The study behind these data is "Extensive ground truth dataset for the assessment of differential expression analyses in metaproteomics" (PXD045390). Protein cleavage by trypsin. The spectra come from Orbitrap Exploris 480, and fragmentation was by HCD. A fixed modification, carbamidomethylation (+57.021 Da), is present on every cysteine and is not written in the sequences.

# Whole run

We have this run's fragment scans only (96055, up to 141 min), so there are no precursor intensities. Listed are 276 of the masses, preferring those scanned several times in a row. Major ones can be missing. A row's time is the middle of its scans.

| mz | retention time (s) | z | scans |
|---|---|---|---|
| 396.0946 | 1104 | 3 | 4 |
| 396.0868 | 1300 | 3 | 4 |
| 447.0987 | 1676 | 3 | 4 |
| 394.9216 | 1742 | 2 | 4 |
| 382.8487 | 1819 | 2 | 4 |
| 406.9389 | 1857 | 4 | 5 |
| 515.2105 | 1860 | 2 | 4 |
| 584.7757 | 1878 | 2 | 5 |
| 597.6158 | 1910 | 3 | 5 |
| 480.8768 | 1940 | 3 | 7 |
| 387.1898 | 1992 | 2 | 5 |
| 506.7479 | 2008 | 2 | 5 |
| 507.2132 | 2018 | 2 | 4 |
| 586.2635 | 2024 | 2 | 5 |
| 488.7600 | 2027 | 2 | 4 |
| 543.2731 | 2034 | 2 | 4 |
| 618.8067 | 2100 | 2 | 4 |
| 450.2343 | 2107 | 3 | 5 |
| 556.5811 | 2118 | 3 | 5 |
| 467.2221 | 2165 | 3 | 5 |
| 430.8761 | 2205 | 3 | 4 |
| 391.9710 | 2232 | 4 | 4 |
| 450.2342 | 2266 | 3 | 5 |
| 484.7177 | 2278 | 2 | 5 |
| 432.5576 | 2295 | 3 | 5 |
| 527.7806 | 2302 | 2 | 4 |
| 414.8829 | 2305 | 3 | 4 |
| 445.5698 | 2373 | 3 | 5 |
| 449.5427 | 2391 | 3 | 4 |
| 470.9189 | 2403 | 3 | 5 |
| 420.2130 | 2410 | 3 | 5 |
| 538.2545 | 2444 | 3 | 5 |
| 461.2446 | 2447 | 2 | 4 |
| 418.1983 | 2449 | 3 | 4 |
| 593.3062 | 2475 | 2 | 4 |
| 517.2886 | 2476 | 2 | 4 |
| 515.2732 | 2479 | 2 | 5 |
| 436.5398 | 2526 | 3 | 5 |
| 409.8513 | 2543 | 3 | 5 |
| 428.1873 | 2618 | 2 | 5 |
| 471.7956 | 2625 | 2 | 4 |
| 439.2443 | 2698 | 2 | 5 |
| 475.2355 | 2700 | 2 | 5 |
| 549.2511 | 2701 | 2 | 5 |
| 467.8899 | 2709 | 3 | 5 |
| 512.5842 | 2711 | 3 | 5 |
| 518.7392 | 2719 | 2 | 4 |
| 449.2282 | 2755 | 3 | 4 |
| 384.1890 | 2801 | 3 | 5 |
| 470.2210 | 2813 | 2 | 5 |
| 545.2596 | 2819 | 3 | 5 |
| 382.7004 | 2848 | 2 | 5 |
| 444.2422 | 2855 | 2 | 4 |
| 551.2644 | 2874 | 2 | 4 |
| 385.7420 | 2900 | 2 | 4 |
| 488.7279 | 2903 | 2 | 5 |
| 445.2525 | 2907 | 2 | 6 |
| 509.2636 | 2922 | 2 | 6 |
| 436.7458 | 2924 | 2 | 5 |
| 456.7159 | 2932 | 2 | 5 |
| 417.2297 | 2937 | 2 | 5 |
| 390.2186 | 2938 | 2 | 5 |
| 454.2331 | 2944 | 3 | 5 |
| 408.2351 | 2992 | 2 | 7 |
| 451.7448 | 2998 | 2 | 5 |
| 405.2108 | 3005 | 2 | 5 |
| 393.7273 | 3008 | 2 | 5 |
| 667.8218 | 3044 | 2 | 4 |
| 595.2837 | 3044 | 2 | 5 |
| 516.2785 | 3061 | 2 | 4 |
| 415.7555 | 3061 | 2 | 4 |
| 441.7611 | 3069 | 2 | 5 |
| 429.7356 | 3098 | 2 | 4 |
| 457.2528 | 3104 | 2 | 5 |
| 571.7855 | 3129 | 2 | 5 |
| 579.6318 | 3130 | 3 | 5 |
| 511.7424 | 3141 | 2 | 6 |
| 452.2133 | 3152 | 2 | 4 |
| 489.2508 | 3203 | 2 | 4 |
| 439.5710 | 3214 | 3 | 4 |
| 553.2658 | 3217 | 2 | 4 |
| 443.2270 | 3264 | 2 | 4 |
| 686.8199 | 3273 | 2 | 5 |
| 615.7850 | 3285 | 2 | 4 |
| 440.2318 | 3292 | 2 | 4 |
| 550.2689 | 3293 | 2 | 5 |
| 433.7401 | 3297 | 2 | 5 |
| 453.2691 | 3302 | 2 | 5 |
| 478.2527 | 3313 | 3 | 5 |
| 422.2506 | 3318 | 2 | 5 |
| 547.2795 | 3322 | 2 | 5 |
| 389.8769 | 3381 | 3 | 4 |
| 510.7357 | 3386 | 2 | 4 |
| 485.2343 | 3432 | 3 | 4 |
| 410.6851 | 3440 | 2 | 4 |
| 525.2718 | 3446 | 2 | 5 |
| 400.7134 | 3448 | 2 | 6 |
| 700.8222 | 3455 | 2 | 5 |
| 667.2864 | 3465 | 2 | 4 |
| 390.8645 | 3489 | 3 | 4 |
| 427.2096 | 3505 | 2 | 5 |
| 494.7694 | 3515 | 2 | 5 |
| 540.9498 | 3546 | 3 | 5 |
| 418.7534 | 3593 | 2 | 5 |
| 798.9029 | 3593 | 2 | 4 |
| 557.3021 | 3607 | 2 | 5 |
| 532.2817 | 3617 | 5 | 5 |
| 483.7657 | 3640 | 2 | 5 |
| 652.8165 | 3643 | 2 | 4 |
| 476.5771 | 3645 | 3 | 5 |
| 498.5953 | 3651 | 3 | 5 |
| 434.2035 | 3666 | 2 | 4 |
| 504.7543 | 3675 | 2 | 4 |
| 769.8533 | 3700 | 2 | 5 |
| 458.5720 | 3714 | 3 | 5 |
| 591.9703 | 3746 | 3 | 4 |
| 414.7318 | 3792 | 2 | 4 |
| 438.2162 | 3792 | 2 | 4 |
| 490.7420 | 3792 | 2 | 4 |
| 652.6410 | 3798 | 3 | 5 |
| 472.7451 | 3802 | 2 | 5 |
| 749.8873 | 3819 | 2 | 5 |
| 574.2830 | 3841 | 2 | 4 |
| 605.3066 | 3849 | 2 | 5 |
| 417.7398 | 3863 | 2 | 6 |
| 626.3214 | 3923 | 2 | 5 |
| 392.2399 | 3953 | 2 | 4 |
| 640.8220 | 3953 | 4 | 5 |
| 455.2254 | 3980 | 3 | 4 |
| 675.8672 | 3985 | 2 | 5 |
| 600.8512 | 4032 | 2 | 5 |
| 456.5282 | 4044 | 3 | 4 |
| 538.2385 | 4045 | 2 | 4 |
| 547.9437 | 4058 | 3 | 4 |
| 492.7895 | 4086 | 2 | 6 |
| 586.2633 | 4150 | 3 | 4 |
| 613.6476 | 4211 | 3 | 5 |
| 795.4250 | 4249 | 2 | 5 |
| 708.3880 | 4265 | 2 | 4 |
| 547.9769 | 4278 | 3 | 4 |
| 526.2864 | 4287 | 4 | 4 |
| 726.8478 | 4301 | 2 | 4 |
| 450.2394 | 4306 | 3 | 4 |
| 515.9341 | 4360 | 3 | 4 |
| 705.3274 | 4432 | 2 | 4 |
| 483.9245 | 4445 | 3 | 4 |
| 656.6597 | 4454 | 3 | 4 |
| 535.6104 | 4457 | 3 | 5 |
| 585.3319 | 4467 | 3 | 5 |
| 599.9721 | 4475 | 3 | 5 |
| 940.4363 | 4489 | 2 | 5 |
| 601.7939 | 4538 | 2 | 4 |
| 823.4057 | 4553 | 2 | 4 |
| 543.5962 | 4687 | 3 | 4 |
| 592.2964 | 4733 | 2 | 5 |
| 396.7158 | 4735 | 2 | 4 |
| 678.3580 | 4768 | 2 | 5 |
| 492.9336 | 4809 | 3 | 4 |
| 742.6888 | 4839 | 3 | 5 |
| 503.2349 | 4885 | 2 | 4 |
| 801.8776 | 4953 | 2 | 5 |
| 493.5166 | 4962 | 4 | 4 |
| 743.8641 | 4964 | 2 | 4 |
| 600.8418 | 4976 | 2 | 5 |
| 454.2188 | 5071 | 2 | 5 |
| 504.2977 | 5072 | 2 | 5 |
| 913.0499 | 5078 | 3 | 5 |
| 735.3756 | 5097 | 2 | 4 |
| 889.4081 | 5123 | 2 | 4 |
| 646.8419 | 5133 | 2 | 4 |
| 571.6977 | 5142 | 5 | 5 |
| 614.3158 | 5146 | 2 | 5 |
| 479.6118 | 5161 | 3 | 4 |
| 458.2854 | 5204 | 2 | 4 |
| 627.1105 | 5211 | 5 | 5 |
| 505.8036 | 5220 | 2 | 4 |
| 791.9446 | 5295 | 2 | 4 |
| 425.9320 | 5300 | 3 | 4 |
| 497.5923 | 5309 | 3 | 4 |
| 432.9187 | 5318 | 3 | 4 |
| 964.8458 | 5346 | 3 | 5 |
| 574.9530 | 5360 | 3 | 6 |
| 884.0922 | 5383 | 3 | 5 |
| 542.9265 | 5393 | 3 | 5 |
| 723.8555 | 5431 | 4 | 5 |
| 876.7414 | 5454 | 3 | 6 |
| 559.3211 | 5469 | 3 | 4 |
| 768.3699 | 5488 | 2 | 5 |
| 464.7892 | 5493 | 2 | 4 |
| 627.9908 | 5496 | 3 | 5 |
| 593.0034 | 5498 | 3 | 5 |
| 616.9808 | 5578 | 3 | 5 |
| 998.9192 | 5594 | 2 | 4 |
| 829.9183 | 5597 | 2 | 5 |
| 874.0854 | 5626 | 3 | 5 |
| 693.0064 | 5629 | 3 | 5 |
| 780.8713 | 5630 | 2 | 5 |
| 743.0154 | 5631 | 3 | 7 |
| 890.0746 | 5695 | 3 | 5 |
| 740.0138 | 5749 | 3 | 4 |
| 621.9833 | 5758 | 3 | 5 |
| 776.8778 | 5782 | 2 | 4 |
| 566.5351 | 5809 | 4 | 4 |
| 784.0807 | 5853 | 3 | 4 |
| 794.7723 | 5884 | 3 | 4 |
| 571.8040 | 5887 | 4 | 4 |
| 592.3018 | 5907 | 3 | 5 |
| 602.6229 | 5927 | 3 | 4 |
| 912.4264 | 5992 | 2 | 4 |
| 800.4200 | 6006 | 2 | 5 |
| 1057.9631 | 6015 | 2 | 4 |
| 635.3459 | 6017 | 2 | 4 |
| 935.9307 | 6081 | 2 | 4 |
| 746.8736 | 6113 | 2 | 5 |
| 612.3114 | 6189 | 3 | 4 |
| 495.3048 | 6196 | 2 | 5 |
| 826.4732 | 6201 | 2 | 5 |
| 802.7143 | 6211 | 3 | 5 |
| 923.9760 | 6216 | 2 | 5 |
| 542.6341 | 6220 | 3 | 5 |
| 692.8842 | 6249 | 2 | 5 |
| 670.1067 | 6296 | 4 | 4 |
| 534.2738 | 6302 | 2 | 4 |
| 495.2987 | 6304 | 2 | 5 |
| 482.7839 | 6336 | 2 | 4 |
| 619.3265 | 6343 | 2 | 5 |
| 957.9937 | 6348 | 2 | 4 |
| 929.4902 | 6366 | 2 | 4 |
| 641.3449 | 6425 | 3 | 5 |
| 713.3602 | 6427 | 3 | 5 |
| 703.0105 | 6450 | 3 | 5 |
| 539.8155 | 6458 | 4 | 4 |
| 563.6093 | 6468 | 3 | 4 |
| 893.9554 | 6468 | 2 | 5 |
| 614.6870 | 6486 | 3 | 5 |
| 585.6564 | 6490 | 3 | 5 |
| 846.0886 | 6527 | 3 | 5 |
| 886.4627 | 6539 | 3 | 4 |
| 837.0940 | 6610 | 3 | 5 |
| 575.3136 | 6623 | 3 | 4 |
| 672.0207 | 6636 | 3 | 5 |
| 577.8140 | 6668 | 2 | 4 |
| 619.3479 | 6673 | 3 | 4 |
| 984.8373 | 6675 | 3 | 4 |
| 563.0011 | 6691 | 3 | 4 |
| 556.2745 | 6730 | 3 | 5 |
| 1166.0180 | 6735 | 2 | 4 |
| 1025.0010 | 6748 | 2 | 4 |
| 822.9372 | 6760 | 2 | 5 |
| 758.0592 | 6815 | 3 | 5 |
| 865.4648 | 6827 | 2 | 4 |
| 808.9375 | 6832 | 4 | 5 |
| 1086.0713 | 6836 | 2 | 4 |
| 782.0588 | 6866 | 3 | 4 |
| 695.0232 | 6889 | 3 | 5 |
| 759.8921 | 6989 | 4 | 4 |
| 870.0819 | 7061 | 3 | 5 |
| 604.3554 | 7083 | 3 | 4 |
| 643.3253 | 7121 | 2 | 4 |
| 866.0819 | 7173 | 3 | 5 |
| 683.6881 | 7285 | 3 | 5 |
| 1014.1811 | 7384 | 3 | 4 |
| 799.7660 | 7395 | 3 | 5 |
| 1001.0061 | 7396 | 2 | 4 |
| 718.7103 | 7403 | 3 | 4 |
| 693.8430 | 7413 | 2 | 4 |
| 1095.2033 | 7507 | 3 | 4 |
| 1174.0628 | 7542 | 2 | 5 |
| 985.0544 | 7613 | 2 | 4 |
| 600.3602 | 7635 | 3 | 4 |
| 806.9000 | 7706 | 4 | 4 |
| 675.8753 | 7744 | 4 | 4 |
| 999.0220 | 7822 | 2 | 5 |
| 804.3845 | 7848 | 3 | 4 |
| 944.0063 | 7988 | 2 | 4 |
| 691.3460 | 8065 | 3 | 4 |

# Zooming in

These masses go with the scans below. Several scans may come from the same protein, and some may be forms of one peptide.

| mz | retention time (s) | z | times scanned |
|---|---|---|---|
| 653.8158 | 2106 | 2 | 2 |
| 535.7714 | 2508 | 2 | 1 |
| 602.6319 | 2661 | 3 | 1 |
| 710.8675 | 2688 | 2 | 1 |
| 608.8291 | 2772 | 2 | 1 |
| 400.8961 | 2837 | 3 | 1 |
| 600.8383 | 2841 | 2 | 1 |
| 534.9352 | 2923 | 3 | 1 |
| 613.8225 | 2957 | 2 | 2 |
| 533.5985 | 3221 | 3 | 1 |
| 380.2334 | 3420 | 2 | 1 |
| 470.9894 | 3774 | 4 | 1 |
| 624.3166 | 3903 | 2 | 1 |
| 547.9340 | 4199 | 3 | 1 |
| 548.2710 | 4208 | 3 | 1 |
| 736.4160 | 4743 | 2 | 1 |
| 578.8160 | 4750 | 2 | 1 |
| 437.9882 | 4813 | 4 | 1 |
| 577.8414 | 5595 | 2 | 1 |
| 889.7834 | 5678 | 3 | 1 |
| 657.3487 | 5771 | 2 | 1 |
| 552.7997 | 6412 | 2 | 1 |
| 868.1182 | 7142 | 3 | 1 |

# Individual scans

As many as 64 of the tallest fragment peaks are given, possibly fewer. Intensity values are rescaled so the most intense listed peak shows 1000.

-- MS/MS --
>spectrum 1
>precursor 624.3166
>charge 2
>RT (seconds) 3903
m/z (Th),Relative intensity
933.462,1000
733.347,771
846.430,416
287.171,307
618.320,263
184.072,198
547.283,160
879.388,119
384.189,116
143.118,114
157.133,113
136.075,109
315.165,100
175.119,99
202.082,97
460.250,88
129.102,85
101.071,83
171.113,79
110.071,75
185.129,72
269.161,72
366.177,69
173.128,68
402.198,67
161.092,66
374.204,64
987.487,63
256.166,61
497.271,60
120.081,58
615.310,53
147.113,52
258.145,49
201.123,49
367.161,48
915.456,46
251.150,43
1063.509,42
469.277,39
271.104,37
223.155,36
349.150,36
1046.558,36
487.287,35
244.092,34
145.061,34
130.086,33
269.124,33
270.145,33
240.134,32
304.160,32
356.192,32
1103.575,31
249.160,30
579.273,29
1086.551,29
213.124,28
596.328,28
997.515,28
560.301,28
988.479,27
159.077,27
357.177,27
Candidates:
1. GSGLSIDASGVER - near certain, 99%
Peak labels: 175.119 -> y(1) | 304.160 -> y(2) | 460.250 -> y(4) | 547.283 -> y(5) | 618.320 -> y(6) | 733.347 -> y(7) | 846.430 -> y(8) | 933.462 -> y(9) | 1103.575 -> y(11) | 145.061 -> b(2) | 202.082 -> b(3) | 315.165 -> b(4) | 402.198 -> b(5) | 915.456 -> y(9)-H2O | 1086.551 -> y(11)-NH3 | 184.072 -> b(3)-H2O | 384.189 -> b(5)-H2O | 497.271 -> b(6)-H2O | 287.171 -> a(4) | 374.204 -> a(5) | 615.310 -> prec-H2O^2 | 143.118 -> GL-CO internal | 159.077 -> AS internal | 171.113 -> GL internal | 173.128 -> LS-CO internal | 201.123 -> LS internal | 240.134 -> SGL-H2O internal | 258.145 -> SGL internal

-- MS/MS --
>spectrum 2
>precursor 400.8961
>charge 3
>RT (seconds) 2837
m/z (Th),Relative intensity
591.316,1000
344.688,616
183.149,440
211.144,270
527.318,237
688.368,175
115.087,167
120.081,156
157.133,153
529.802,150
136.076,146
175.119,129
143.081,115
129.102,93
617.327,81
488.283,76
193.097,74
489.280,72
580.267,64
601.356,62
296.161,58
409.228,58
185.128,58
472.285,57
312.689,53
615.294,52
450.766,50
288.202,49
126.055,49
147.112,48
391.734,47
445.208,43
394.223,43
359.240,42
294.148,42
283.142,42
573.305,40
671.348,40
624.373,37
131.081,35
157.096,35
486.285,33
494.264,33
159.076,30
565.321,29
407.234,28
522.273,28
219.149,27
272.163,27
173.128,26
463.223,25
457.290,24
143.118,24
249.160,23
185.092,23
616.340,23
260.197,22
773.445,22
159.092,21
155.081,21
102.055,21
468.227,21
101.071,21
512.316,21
Candidates:
1. AASAIVEEVRR - near certain, 99%
Peak labels: 175.119 -> y(1) | 688.368 -> y(5) | 344.688 -> y(5)^2 | 394.223 -> y(6)^2 | 450.766 -> y(7)^2 | 486.285 -> y(8)^2 | 529.802 -> y(9)^2 | 565.321 -> y(10)^2 | 143.081 -> b(2) | 671.348 -> y(5)-NH3 | 283.142 -> b(4)-H2O | 115.087 -> a(2) | 272.163 -> SAI internal | 102.055 -> imm(E)

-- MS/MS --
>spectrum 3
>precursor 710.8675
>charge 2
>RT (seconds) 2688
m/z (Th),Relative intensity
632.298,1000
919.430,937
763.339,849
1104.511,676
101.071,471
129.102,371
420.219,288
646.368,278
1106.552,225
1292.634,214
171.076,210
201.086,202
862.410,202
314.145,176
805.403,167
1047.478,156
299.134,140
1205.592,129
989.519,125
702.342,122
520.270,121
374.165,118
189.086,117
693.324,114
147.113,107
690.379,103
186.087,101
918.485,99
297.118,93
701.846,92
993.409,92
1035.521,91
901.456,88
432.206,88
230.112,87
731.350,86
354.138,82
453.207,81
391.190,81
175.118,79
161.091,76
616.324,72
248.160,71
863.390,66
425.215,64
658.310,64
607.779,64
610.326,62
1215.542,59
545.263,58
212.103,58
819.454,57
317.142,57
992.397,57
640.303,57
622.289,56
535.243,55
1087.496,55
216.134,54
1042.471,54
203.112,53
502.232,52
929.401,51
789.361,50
Candidates:
1. KSTDALDAVGNTTK - near certain, 99%
Peak labels: 147.113 -> y(1) | 248.160 -> y(2) | 520.270 -> y(5) | 690.379 -> y(7) | 805.403 -> y(8) | 918.485 -> y(9) | 989.519 -> y(10) | 1205.592 -> y(12) | 1292.634 -> y(13) | 216.134 -> b(2) | 432.206 -> b(4) | 616.324 -> b(6) | 731.350 -> b(7) | 901.456 -> b(9) | 129.102 -> y(1)-H2O | 701.846 -> prec-H2O^2 | 702.342 -> prec-NH3^2
Likely also present: STQGQGVMPDGTSR/2 at m/z 710.83, with 175.118 -> y(1) | 189.086 -> b(2) | 317.142 -> b(3) | 374.165 -> b(4) | 420.219 -> y(4) | 535.243 -> y(5) | 632.298 -> y(6) | 658.310 -> b(7) | 763.339 -> y(7) | 919.430 -> y(9) | 1047.478 -> y(10) | 1104.511 -> y(11)

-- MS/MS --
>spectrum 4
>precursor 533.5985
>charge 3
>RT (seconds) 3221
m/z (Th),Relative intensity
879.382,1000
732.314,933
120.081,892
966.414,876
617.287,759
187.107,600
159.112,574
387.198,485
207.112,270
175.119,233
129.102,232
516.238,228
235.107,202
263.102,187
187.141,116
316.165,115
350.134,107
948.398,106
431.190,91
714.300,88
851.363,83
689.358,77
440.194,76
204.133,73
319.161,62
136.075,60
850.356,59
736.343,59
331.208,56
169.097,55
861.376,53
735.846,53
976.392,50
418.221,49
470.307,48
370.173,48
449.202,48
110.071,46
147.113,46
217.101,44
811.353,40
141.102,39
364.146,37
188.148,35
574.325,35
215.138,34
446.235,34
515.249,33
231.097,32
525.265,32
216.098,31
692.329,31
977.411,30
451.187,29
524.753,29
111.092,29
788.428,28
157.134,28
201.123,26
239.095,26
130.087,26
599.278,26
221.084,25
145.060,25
Candidates:
1. KSFEDGFVDKDGVR - very likely, 90%
Peak labels: 175.119 -> y(1) | 331.208 -> y(3) | 446.235 -> y(4) | 574.325 -> y(5) | 689.358 -> y(6) | 788.428 -> y(7) | 692.329 -> y(12)^2 | 735.846 -> y(13)^2 | 811.353 -> b(7) | 120.081 -> imm(F) | 736.343 -> y(13)^2+i
Likely also present: VSFDTEPDR/2 at m/z 533.25, with 187.107 -> b(2) | 387.198 -> y(3) | 449.202 -> b(4) | 516.238 -> y(4) | 617.287 -> y(5) | 732.314 -> y(6) | 879.382 -> y(7) | 966.414 -> y(8)

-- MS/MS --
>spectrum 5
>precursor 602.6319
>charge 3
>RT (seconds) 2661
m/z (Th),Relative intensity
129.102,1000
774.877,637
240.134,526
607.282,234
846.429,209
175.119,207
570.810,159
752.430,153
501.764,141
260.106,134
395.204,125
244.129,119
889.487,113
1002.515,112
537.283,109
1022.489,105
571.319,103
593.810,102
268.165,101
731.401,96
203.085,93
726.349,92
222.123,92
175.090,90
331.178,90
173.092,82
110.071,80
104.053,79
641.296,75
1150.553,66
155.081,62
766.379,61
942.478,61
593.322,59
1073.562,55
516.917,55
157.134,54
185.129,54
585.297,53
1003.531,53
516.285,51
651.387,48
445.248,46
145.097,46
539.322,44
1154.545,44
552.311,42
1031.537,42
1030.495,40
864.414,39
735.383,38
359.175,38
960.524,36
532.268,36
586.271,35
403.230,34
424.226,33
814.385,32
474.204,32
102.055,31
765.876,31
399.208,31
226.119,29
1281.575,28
Candidates:
1. EKPGIMQGTEKPDYGR - near certain, 99%
Peak labels: 175.119 -> y(1) | 395.204 -> y(3) | 607.282 -> y(5) | 735.383 -> y(6) | 864.414 -> y(7) | 1022.489 -> y(9) | 1150.553 -> y(10) | 1281.575 -> y(11) | 641.296 -> y(11)^2 | 726.349 -> y(13)^2 | 774.877 -> y(14)^2 | 516.917 -> y(14)^3 | 942.478 -> b(9) | 765.876 -> y(14)-H2O^2 | 240.134 -> b(2)-H2O | 102.055 -> a(1) | 268.165 -> PGI internal | 399.208 -> PGIM internal | 104.053 -> imm(M)
Likely also present: TAAAHTVYTLR/2 at m/z 602.33, with 173.092 -> b(2) | 244.129 -> b(3) | 552.311 -> y(4) | 752.430 -> y(6) | 889.487 -> y(7) | 960.524 -> y(8)

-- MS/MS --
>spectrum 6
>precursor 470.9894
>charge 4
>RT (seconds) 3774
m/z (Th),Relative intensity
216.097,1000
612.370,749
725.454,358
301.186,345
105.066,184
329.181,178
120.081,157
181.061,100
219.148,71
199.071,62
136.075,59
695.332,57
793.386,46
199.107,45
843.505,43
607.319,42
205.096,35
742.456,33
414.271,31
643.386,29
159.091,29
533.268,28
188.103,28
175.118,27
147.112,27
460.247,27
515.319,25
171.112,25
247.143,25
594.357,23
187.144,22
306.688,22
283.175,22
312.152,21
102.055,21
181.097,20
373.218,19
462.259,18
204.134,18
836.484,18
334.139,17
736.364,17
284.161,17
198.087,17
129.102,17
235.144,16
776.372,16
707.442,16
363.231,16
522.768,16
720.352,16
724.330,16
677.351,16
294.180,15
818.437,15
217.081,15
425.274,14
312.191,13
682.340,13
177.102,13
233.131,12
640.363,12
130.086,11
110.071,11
Candidates:
1. DEQTHLLPETDADLKR - very likely, 90%
Peak labels: 175.118 -> y(1) | 818.437 -> y(7) | 522.768 -> y(9)^2 | 724.330 -> b(6) | 217.081 -> a(2) | 102.055 -> imm(E) | 110.071 -> imm(H)
Likely also present: SQLPTLPGK/2 at m/z 470.78, with 147.112 -> y(1) | 204.134 -> y(2) | 216.097 -> b(2) | 301.186 -> y(3) | 329.181 -> b(3) | 414.271 -> y(4) | 515.319 -> y(5) | 612.370 -> y(6) | 640.363 -> b(6) | 725.454 -> y(7)

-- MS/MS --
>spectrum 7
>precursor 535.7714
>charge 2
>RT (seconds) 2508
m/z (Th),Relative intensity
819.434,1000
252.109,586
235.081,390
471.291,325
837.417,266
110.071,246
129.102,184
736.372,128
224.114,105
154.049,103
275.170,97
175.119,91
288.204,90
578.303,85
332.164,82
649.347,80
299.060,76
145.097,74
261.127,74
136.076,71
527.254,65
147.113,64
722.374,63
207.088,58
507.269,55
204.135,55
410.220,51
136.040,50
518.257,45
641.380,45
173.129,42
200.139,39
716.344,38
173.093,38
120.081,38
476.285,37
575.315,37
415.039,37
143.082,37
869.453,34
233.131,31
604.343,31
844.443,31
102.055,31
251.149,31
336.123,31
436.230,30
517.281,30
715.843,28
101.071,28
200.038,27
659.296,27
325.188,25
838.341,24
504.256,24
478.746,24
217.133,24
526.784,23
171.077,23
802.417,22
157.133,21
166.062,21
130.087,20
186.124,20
Candidates:
1. NHPFTGEIR - near certain, 99%
Peak labels: 175.119 -> y(1) | 288.204 -> y(2) | 575.315 -> y(5) | 722.374 -> y(6) | 819.434 -> y(7) | 410.220 -> y(7)^2 | 478.746 -> y(8)^2 | 252.109 -> b(2) | 802.417 -> y(7)-NH3 | 235.081 -> b(2)-NH3 | 224.114 -> a(2) | 527.254 -> prec-NH3^2 | 102.055 -> imm(E) | 110.071 -> imm(H) | 120.081 -> imm(F)
Likely also present: SM[+15.9949]TSAAAFNR/2 at m/z 536.25, with 336.123 -> b(3) | 436.230 -> y(3) | 507.269 -> y(4) | 578.303 -> y(5) | 736.372 -> y(7) | 837.417 -> y(8)

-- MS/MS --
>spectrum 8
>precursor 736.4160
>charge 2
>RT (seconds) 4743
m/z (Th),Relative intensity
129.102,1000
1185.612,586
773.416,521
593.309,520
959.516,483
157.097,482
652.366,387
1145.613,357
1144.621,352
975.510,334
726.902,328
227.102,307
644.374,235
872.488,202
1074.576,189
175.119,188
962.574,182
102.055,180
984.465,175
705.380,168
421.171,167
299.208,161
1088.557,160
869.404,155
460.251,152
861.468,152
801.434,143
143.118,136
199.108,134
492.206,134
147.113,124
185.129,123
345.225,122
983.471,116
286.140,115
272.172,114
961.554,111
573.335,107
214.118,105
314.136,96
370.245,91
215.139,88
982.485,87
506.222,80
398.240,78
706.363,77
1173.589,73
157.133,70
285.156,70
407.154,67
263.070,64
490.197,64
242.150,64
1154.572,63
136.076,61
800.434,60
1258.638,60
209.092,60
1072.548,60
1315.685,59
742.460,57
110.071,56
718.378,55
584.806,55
Candidates:
1. GVGIAVNGVSTGEALK - very likely, 90%
Peak labels: 147.113 -> y(1) | 705.380 -> y(7) | 861.468 -> y(9) | 975.510 -> y(10) | 1074.576 -> y(11) | 1145.613 -> y(12) | 157.097 -> b(2) | 214.118 -> b(3) | 398.240 -> b(5) | 129.102 -> a(2) | 370.245 -> a(5) | 242.150 -> GIA internal | 285.156 -> AVN internal | 102.055 -> imm(E)

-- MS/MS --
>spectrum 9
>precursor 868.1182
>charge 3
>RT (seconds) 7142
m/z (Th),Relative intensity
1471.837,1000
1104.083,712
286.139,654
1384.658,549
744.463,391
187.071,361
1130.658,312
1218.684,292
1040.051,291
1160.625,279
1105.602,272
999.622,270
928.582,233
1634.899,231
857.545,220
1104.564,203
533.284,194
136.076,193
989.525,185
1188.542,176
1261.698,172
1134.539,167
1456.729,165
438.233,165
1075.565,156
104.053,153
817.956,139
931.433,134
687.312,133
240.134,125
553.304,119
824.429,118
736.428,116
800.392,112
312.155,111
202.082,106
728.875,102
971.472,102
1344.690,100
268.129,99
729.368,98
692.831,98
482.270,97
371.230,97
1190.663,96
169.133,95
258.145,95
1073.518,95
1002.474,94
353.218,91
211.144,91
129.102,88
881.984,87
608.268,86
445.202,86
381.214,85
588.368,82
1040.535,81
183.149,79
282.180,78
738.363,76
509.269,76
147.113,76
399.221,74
Candidates:
1. LRPDPGSTPLAIPVDAAMIYYEGR - very likely, 90%
Peak labels: 687.312 -> y(5) | 800.392 -> y(6) | 931.433 -> y(7) | 1002.474 -> y(8) | 1073.518 -> y(9) | 1188.542 -> y(10) | 1384.658 -> y(12) | 692.831 -> y(12)^2 | 482.270 -> b(4) | 824.429 -> b(8) | 1105.602 -> b(11) | 553.304 -> b(11)^2 | 1218.684 -> b(12) | 1040.051 -> b(20)^2 | 509.269 -> b(10)-NH3^2 | 268.129 -> STP-H2O internal | 282.180 -> PLA internal | 286.139 -> STP internal | 312.155 -> PVD internal | 104.053 -> imm(M) | 136.076 -> imm(Y)

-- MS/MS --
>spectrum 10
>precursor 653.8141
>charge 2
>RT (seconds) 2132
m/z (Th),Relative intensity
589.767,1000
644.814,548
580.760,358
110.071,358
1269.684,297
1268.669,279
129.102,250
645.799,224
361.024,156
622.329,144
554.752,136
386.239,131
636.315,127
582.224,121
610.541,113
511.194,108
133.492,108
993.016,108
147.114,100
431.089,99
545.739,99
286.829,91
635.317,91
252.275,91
Candidates: none found

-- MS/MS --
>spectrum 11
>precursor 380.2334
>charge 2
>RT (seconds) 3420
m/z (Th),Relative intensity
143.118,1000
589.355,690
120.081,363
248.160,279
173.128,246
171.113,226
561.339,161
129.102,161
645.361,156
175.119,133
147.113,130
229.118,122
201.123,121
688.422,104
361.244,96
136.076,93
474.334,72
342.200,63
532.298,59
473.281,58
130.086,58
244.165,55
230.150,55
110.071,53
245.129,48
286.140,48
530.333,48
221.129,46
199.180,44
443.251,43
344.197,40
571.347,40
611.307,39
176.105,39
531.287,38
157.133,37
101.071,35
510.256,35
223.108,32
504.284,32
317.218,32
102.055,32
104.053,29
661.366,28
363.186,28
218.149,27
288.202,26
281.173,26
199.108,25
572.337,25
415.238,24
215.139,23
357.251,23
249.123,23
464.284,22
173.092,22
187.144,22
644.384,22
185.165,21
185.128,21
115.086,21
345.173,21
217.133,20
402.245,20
Candidates:
1. AVDLLTK - toss-up, 50%
2. AVDILTK - toss-up, 50%
Peak labels for the leading candidate: 147.113 -> y(1) | 248.160 -> y(2) | 361.244 -> y(3) | 589.355 -> y(5) | 688.422 -> y(6) | 171.113 -> b(2) | 286.140 -> b(3) | 129.102 -> y(1)-H2O | 130.086 -> y(1)-NH3 | 230.150 -> y(2)-H2O | 571.347 -> y(5)-H2O | 143.118 -> a(2) | 187.144 -> LT-CO internal | 201.123 -> DL-CO internal | 215.139 -> LT internal | 229.118 -> DL internal | 342.200 -> DLL internal | 443.251 -> DLLT internal

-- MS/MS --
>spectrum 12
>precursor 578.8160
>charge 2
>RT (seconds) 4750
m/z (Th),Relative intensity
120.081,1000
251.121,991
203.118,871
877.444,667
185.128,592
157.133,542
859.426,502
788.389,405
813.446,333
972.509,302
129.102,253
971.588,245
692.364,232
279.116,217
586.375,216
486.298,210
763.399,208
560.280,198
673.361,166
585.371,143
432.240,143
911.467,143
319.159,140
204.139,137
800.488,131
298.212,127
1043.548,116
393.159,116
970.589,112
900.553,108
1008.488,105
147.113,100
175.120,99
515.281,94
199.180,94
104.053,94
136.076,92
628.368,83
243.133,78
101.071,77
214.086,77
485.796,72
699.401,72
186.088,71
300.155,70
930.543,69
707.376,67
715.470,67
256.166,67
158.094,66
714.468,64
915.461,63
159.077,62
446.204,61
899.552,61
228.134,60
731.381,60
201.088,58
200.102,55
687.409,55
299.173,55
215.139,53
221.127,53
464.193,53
Candidates:
1. LALADLQEAGR - very likely, 90%
Peak labels: 175.120 -> y(1) | 560.280 -> y(5) | 673.361 -> y(6) | 788.389 -> y(7) | 859.426 -> y(8) | 972.509 -> y(9) | 1043.548 -> y(10) | 185.128 -> b(2) | 298.212 -> b(3) | 158.094 -> y(1)-NH3 | 157.133 -> a(2) | 256.166 -> ALA internal | 300.155 -> LAD internal | 101.071 -> imm(Q)
Likely also present: FMNAIM[+15.9949]LDGK/2 at m/z 578.28, with 147.113 -> y(1) | 279.116 -> b(2) | 319.159 -> y(3) | 393.159 -> b(3) | 464.193 -> b(4) | 692.364 -> y(6) | 763.399 -> y(7) | 877.444 -> y(8) | 1008.488 -> y(9)

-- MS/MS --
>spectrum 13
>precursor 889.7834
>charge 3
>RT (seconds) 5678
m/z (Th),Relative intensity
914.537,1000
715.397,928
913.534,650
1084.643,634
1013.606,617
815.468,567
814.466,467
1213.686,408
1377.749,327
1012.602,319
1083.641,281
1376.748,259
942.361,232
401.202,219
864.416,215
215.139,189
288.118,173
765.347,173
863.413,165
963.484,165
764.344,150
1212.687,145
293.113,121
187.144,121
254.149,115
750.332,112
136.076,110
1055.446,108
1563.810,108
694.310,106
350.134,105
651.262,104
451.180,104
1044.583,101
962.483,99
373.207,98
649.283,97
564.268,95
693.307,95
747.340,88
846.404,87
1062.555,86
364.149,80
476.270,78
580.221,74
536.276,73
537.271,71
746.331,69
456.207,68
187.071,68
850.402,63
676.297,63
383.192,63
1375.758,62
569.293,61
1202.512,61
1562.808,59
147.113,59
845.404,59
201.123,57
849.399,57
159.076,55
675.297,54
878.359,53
Candidates:
1. LSTDTGNLVFTGQGDDPDTLETLKK selected as M+2 - long shot, 35%
2. KTMSWQTLSEQLVGSVDLADRM[+15.9949]R - long shot, 10%
Peak labels for the leading candidate: 147.113 -> y(1) | 1044.583 -> y(9) | 201.123 -> b(2)

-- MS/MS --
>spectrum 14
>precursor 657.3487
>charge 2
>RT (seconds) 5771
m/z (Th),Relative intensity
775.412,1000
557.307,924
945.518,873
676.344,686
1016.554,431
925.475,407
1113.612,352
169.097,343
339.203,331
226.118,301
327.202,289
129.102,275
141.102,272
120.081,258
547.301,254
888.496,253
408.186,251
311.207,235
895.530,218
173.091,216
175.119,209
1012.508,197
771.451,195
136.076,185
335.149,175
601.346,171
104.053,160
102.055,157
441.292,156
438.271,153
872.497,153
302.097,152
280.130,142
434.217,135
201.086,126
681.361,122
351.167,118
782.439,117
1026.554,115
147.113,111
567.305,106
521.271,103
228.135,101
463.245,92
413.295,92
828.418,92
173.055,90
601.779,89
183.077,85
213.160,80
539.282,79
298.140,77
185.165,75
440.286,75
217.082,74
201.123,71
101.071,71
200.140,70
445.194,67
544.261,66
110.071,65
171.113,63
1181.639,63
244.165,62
Candidates:
1. EAPAGLVELVCR - near certain, 99%
Peak labels: 175.119 -> y(1) | 335.149 -> y(2) | 434.217 -> y(3) | 547.301 -> y(4) | 676.344 -> y(5) | 775.412 -> y(6) | 888.496 -> y(7) | 945.518 -> y(8) | 1016.554 -> y(9) | 1113.612 -> y(10) | 557.307 -> y(10)^2 | 201.086 -> b(2) | 298.140 -> b(3) | 539.282 -> b(6) | 183.077 -> b(2)-H2O | 280.130 -> b(3)-H2O | 351.167 -> b(4)-H2O | 408.186 -> b(5)-H2O | 521.271 -> b(6)-H2O | 102.055 -> a(1) | 173.091 -> a(2) | 141.102 -> AP-CO internal | 169.097 -> AP internal | 171.113 -> GL internal | 185.165 -> LV-CO internal | 213.160 -> LV internal | 226.118 -> PAG internal | 339.203 -> PAGL internal | 438.271 -> PAGLV internal
Likely also present: DGESPFTELYR/2 at m/z 657.30, with 173.055 -> b(2) | 302.097 -> b(3) | 681.361 -> y(5) | 925.475 -> y(7) | 1012.508 -> y(8)

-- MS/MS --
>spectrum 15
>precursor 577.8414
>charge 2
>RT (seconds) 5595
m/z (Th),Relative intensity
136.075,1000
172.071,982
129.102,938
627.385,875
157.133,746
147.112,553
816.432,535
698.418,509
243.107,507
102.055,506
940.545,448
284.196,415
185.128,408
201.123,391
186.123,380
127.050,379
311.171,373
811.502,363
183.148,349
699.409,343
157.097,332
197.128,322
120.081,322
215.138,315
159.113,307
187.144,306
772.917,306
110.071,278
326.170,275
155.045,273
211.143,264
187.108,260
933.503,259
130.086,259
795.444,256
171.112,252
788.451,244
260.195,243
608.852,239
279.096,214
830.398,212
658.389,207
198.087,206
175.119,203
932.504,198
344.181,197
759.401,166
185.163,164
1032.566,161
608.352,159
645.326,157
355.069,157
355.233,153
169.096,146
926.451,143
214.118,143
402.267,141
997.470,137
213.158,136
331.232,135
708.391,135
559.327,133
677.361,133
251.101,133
Candidates:
1. LTELAPELLR - near certain, 99%
Peak labels: 175.119 -> y(1) | 627.385 -> y(5) | 698.418 -> y(6) | 811.502 -> y(7) | 940.545 -> y(8) | 215.138 -> b(2) | 344.181 -> b(3) | 197.128 -> b(2)-H2O | 326.170 -> b(3)-H2O | 187.144 -> a(2) | 102.055 -> imm(E)
Likely also present: GNALYDIENVAIVHHVNNALK/4 at m/z 576.81, with 147.112 -> y(1) | 172.071 -> b(2) | 243.107 -> b(3) | 260.195 -> y(2) | 331.232 -> y(3) | 658.389 -> y(6) | 795.444 -> y(7) | 932.504 -> y(8)

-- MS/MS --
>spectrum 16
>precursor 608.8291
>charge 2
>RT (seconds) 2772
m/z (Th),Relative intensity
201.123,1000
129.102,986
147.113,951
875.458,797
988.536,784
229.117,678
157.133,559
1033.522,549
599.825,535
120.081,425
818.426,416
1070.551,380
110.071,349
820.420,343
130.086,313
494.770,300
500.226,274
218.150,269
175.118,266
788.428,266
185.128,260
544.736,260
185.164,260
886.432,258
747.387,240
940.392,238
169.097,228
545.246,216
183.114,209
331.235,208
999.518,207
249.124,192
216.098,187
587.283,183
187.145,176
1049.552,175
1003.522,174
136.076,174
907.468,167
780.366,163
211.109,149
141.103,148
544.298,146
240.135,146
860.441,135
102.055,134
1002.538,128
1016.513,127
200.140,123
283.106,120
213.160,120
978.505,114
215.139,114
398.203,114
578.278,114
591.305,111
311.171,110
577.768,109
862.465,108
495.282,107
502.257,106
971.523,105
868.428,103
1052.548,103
Candidates:
1. EVLSADRDIAK - near certain, 99%
Peak labels: 147.113 -> y(1) | 218.150 -> y(2) | 331.235 -> y(3) | 788.428 -> y(7) | 875.458 -> y(8) | 988.536 -> y(9) | 494.770 -> y(9)^2 | 229.117 -> b(2) | 886.432 -> b(8) | 999.518 -> b(9) | 1070.551 -> b(10) | 129.102 -> y(1)-H2O | 130.086 -> y(1)-NH3 | 200.140 -> y(2)-H2O | 971.523 -> y(9)-NH3 | 211.109 -> b(2)-H2O | 868.428 -> b(8)-H2O | 1052.548 -> b(10)-H2O | 102.055 -> a(1) | 201.123 -> a(2) | 599.825 -> prec-H2O^2 | 157.133 -> IA-CO internal | 185.128 -> IA internal | 185.164 -> VL-CO internal | 213.160 -> VL internal

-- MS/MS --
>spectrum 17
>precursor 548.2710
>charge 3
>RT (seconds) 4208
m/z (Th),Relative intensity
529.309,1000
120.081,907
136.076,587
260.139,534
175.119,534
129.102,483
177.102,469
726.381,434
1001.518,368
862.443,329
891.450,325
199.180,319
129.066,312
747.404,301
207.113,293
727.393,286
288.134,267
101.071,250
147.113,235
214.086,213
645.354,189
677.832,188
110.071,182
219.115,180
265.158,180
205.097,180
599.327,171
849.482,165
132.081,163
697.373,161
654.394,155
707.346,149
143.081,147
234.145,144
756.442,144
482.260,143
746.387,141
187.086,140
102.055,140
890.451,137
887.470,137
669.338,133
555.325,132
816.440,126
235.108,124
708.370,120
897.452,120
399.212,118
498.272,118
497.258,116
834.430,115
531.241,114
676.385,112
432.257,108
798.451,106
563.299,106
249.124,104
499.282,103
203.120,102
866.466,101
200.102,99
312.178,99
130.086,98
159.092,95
Candidates:
1. TWEQDKQPFTFSK selected as M+1 - very likely, 85%
Peak labels: 147.113 -> y(1) | 234.145 -> y(2) | 482.260 -> y(4) | 726.381 -> y(6) | 677.832 -> y(11)^2 | 288.134 -> b(2) | 129.102 -> y(1)-H2O | 130.086 -> y(1)-NH3 | 708.370 -> y(6)-H2O | 260.139 -> a(2) | 101.071 -> imm(Q) | 102.055 -> imm(E) | 120.081 -> imm(F) | 159.092 -> imm(W)

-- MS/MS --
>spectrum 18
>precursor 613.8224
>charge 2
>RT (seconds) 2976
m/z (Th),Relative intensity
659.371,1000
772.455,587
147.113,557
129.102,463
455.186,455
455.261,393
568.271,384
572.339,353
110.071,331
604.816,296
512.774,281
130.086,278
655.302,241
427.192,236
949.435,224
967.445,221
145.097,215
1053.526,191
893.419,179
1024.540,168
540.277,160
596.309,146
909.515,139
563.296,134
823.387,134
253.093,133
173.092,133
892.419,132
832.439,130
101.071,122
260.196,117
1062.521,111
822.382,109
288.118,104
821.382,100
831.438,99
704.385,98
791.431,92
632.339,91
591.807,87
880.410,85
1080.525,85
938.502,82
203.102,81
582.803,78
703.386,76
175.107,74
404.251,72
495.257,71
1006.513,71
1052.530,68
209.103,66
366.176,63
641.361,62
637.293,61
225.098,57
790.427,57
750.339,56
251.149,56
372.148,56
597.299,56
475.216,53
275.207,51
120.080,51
Candidates: none found

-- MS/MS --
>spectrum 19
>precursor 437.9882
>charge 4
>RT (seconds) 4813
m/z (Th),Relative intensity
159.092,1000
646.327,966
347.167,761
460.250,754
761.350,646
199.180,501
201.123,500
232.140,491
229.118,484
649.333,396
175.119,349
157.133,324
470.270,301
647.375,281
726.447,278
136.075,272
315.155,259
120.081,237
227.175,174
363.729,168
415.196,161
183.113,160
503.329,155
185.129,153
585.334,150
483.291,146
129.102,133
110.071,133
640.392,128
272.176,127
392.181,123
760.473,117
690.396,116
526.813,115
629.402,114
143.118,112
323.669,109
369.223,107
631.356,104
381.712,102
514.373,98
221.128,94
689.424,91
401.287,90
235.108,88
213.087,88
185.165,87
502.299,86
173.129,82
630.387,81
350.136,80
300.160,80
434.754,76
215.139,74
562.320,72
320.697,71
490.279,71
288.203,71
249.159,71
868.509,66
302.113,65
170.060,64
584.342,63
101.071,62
Candidates:
1. YLDYAAIADIHSIKR - very likely, 90%
Peak labels: 175.119 -> y(1) | 503.329 -> y(4) | 640.392 -> y(5) | 320.697 -> y(5)^2 | 868.509 -> y(7) | 434.754 -> y(7)^2 | 470.270 -> y(8)^2 | 526.813 -> y(9)^2 | 392.181 -> b(3) | 249.159 -> a(2) | 110.071 -> imm(H) | 136.075 -> imm(Y)
Likely also present: KSPGITPDILLR/3 at m/z 437.26, with 288.203 -> y(2) | 401.287 -> y(3) | 483.291 -> b(5) | 514.373 -> y(4) | 584.342 -> b(6) | 726.447 -> y(6)

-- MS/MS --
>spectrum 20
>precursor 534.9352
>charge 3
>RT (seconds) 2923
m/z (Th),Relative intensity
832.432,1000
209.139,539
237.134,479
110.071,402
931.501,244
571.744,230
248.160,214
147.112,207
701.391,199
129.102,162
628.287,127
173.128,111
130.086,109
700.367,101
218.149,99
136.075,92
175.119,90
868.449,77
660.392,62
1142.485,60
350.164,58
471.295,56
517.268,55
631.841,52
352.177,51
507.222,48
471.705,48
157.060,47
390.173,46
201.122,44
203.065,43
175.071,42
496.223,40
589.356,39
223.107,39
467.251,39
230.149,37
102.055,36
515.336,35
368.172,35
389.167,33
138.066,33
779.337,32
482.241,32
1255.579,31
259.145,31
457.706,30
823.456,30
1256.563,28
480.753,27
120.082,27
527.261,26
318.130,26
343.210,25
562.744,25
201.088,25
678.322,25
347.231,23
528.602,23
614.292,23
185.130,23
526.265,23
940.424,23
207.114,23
Candidates:
1. SDHRPGEYAELVTK selected as M+1 - very likely, 90%
Peak labels: 147.112 -> y(1) | 248.160 -> y(2) | 347.231 -> y(3) | 589.356 -> y(5) | 660.392 -> y(6) | 823.456 -> y(7) | 631.841 -> y(11)^2 | 700.367 -> y(12)^2 | 467.251 -> y(12)^3 | 203.065 -> b(2) | 496.223 -> b(4) | 779.337 -> b(7) | 390.173 -> b(7)^2 | 471.705 -> b(8)^2 | 507.222 -> b(9)^2 | 1142.485 -> b(10) | 571.744 -> b(10)^2 | 1255.579 -> b(11) | 628.287 -> b(11)^2 | 129.102 -> y(1)-H2O | 130.086 -> y(1)-NH3 | 230.149 -> y(2)-H2O | 562.744 -> b(10)-H2O^2 | 175.071 -> a(2) | 528.602 -> prec-H2O^3 | 102.055 -> imm(E) | 110.071 -> imm(H) | 136.075 -> imm(Y)
Likely also present: HVMGEVAGIR/2 at m/z 534.78, with 175.119 -> y(1) | 237.134 -> b(2) | 368.172 -> b(3) | 701.391 -> y(7) | 832.432 -> y(8) | 931.501 -> y(9)

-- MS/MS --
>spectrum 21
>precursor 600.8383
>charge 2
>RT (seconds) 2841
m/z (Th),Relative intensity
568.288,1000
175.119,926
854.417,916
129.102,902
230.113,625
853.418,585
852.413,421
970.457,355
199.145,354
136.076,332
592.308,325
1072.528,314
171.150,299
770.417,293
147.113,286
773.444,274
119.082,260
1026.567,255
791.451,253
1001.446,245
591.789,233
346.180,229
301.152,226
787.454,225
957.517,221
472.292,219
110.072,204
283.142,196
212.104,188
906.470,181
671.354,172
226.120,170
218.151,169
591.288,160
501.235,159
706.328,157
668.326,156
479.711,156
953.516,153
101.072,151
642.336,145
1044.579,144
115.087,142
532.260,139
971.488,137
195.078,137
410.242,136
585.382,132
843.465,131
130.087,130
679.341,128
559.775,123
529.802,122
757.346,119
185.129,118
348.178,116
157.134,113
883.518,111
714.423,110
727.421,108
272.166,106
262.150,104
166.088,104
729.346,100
Candidates:
1. AASAIVEEVRR - near certain, 99%
Peak labels: 175.119 -> y(1) | 787.454 -> y(6) | 529.802 -> y(9)^2 | 230.113 -> b(3) | 301.152 -> b(4) | 642.336 -> b(7) | 1026.567 -> b(10) | 671.354 -> y(5)-NH3 | 770.417 -> y(6)-NH3 | 212.104 -> b(3)-H2O | 283.142 -> b(4)-H2O | 115.087 -> a(2)

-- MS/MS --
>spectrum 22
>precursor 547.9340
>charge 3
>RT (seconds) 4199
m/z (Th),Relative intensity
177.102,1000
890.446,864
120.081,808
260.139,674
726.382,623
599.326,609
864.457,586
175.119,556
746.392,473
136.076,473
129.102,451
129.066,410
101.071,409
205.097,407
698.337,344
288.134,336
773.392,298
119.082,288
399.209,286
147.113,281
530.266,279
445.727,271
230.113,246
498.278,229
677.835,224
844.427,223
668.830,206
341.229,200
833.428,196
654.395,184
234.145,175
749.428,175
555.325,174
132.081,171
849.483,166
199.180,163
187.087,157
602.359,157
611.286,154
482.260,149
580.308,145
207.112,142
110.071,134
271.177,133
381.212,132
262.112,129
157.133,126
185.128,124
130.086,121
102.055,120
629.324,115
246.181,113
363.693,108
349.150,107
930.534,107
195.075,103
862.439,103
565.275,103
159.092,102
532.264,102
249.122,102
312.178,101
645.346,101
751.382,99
Candidates:
1. TWEQDKQPFTFSK - near certain, 99%
Peak labels: 147.113 -> y(1) | 234.145 -> y(2) | 381.212 -> y(3) | 482.260 -> y(4) | 629.324 -> y(5) | 726.382 -> y(6) | 363.693 -> y(6)^2 | 677.835 -> y(11)^2 | 288.134 -> b(2) | 129.102 -> y(1)-H2O | 130.086 -> y(1)-NH3 | 668.830 -> y(11)-H2O^2 | 260.139 -> a(2) | 101.071 -> imm(Q) | 102.055 -> imm(E) | 120.081 -> imm(F) | 159.092 -> imm(W)

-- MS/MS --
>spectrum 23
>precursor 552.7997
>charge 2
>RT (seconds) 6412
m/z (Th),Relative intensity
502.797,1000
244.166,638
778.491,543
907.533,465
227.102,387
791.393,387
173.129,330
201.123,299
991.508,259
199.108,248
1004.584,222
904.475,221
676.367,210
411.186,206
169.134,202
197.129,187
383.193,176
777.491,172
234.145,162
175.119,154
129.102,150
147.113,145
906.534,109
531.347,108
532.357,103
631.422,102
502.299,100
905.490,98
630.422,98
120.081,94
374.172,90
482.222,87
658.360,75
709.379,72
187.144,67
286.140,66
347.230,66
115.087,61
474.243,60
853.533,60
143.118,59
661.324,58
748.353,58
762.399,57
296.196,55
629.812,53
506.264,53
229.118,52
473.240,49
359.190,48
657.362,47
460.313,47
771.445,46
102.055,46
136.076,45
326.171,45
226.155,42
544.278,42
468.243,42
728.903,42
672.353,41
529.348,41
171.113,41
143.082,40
Candidates:
1. LSIDGLFDPK - near certain, 99%
Peak labels: 147.113 -> y(1) | 244.166 -> y(2) | 359.190 -> y(3) | 506.264 -> y(4) | 676.367 -> y(6) | 791.393 -> y(7) | 904.475 -> y(8) | 991.508 -> y(9) | 201.123 -> b(2) | 129.102 -> y(1)-H2O | 226.155 -> y(2)-H2O | 658.360 -> y(6)-H2O | 296.196 -> b(3)-H2O | 468.243 -> b(5)-H2O | 173.129 -> a(2) | 286.140 -> IDG internal | 120.081 -> imm(F)
Likely also present: VPEFVALLSK/2 at m/z 551.83, with 197.129 -> b(2) | 234.145 -> y(2) | 326.171 -> b(3) | 347.230 -> y(3) | 460.313 -> y(4) | 473.240 -> b(4) | 531.347 -> y(5) | 630.422 -> y(6) | 777.491 -> y(7) | 906.534 -> y(8)

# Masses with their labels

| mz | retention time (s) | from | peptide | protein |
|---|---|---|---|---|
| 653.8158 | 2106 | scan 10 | not assigned | - |
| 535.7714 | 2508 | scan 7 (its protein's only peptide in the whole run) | NHPFTGEIR | phnI (rests on one peptide) |
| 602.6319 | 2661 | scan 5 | EKPGIMQGTEKPDYGR | hppA |
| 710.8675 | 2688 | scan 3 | KSTDALDAVGNTTK | hppA |
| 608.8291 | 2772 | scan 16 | EVLSADRDIAK | glnE |
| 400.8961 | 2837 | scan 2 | AASAIVEEVRR | hppA |
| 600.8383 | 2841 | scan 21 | AASAIVEEVRR | hppA |
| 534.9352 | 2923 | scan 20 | SDHRPGEYAELVTK selected as M+1 | trpE |
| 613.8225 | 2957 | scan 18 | not assigned | - |
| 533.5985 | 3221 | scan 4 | KSFEDGFVDKDGVR | hppA |
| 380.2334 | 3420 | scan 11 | AVDLLTK (I or L uncertain) | hppA |
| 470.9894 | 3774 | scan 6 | DEQTHLLPETDADLKR | glnE |
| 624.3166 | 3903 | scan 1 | GSGLSIDASGVER | cheX1 |
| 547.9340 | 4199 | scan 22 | TWEQDKQPFTFSK | cheX1 |
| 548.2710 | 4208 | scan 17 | TWEQDKQPFTFSK selected as M+1 | cheX1 |
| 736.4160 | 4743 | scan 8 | GVGIAVNGVSTGEALK | glnE |
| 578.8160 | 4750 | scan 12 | LALADLQEAGR | glnE |
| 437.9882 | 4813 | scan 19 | YLDYAAIADIHSIKR | glnE |
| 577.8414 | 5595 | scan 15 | LTELAPELLR | glnE |
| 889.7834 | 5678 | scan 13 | LSTDTGNLVFTGQGDDPDTLETLKK selected as M+2 (only a guess) | glnE, if the peptide is right |
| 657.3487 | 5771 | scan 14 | EAPAGLVELVCR | glnE |
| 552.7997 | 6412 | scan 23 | LSIDGLFDPK | glnE |
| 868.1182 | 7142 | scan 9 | LRPDPGSTPLAIPVDAAMIYYEGR | glnE |

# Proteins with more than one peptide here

- Scans 1, 17 and 22: 2 peptides of Chemotaxis related CheX protein (cheX1, Q1MLH3, Rhizobium johnstonii). These scans cover residues 33-45 and 60-72 of its 98 residues.
- Scans 2, 3, 4, 5, 11 and 21: 5 peptides of K(+)-insensitive pyrophosphate-energized proton pump (hppA, Q1MIT1, Rhizobium johnstonii). These scans cover residues 460-473, 552-562, 566-588 and 656-669 of its 718 residues.
- Scans 6, 8, 9, 12, 14, 15, 16, 19 and 23: 9 peptides of Bifunctional glutamine synthetase adenylyltransferase/adenylyl-removing enzyme (glnE, Q1MJC2, Rhizobium johnstonii). These scans cover residues 27-37, 255-278, 315-329, 420-435, 530-539, 828-838, 887-902 and 933-954 of its 985 residues. Scan 13 may belong here too.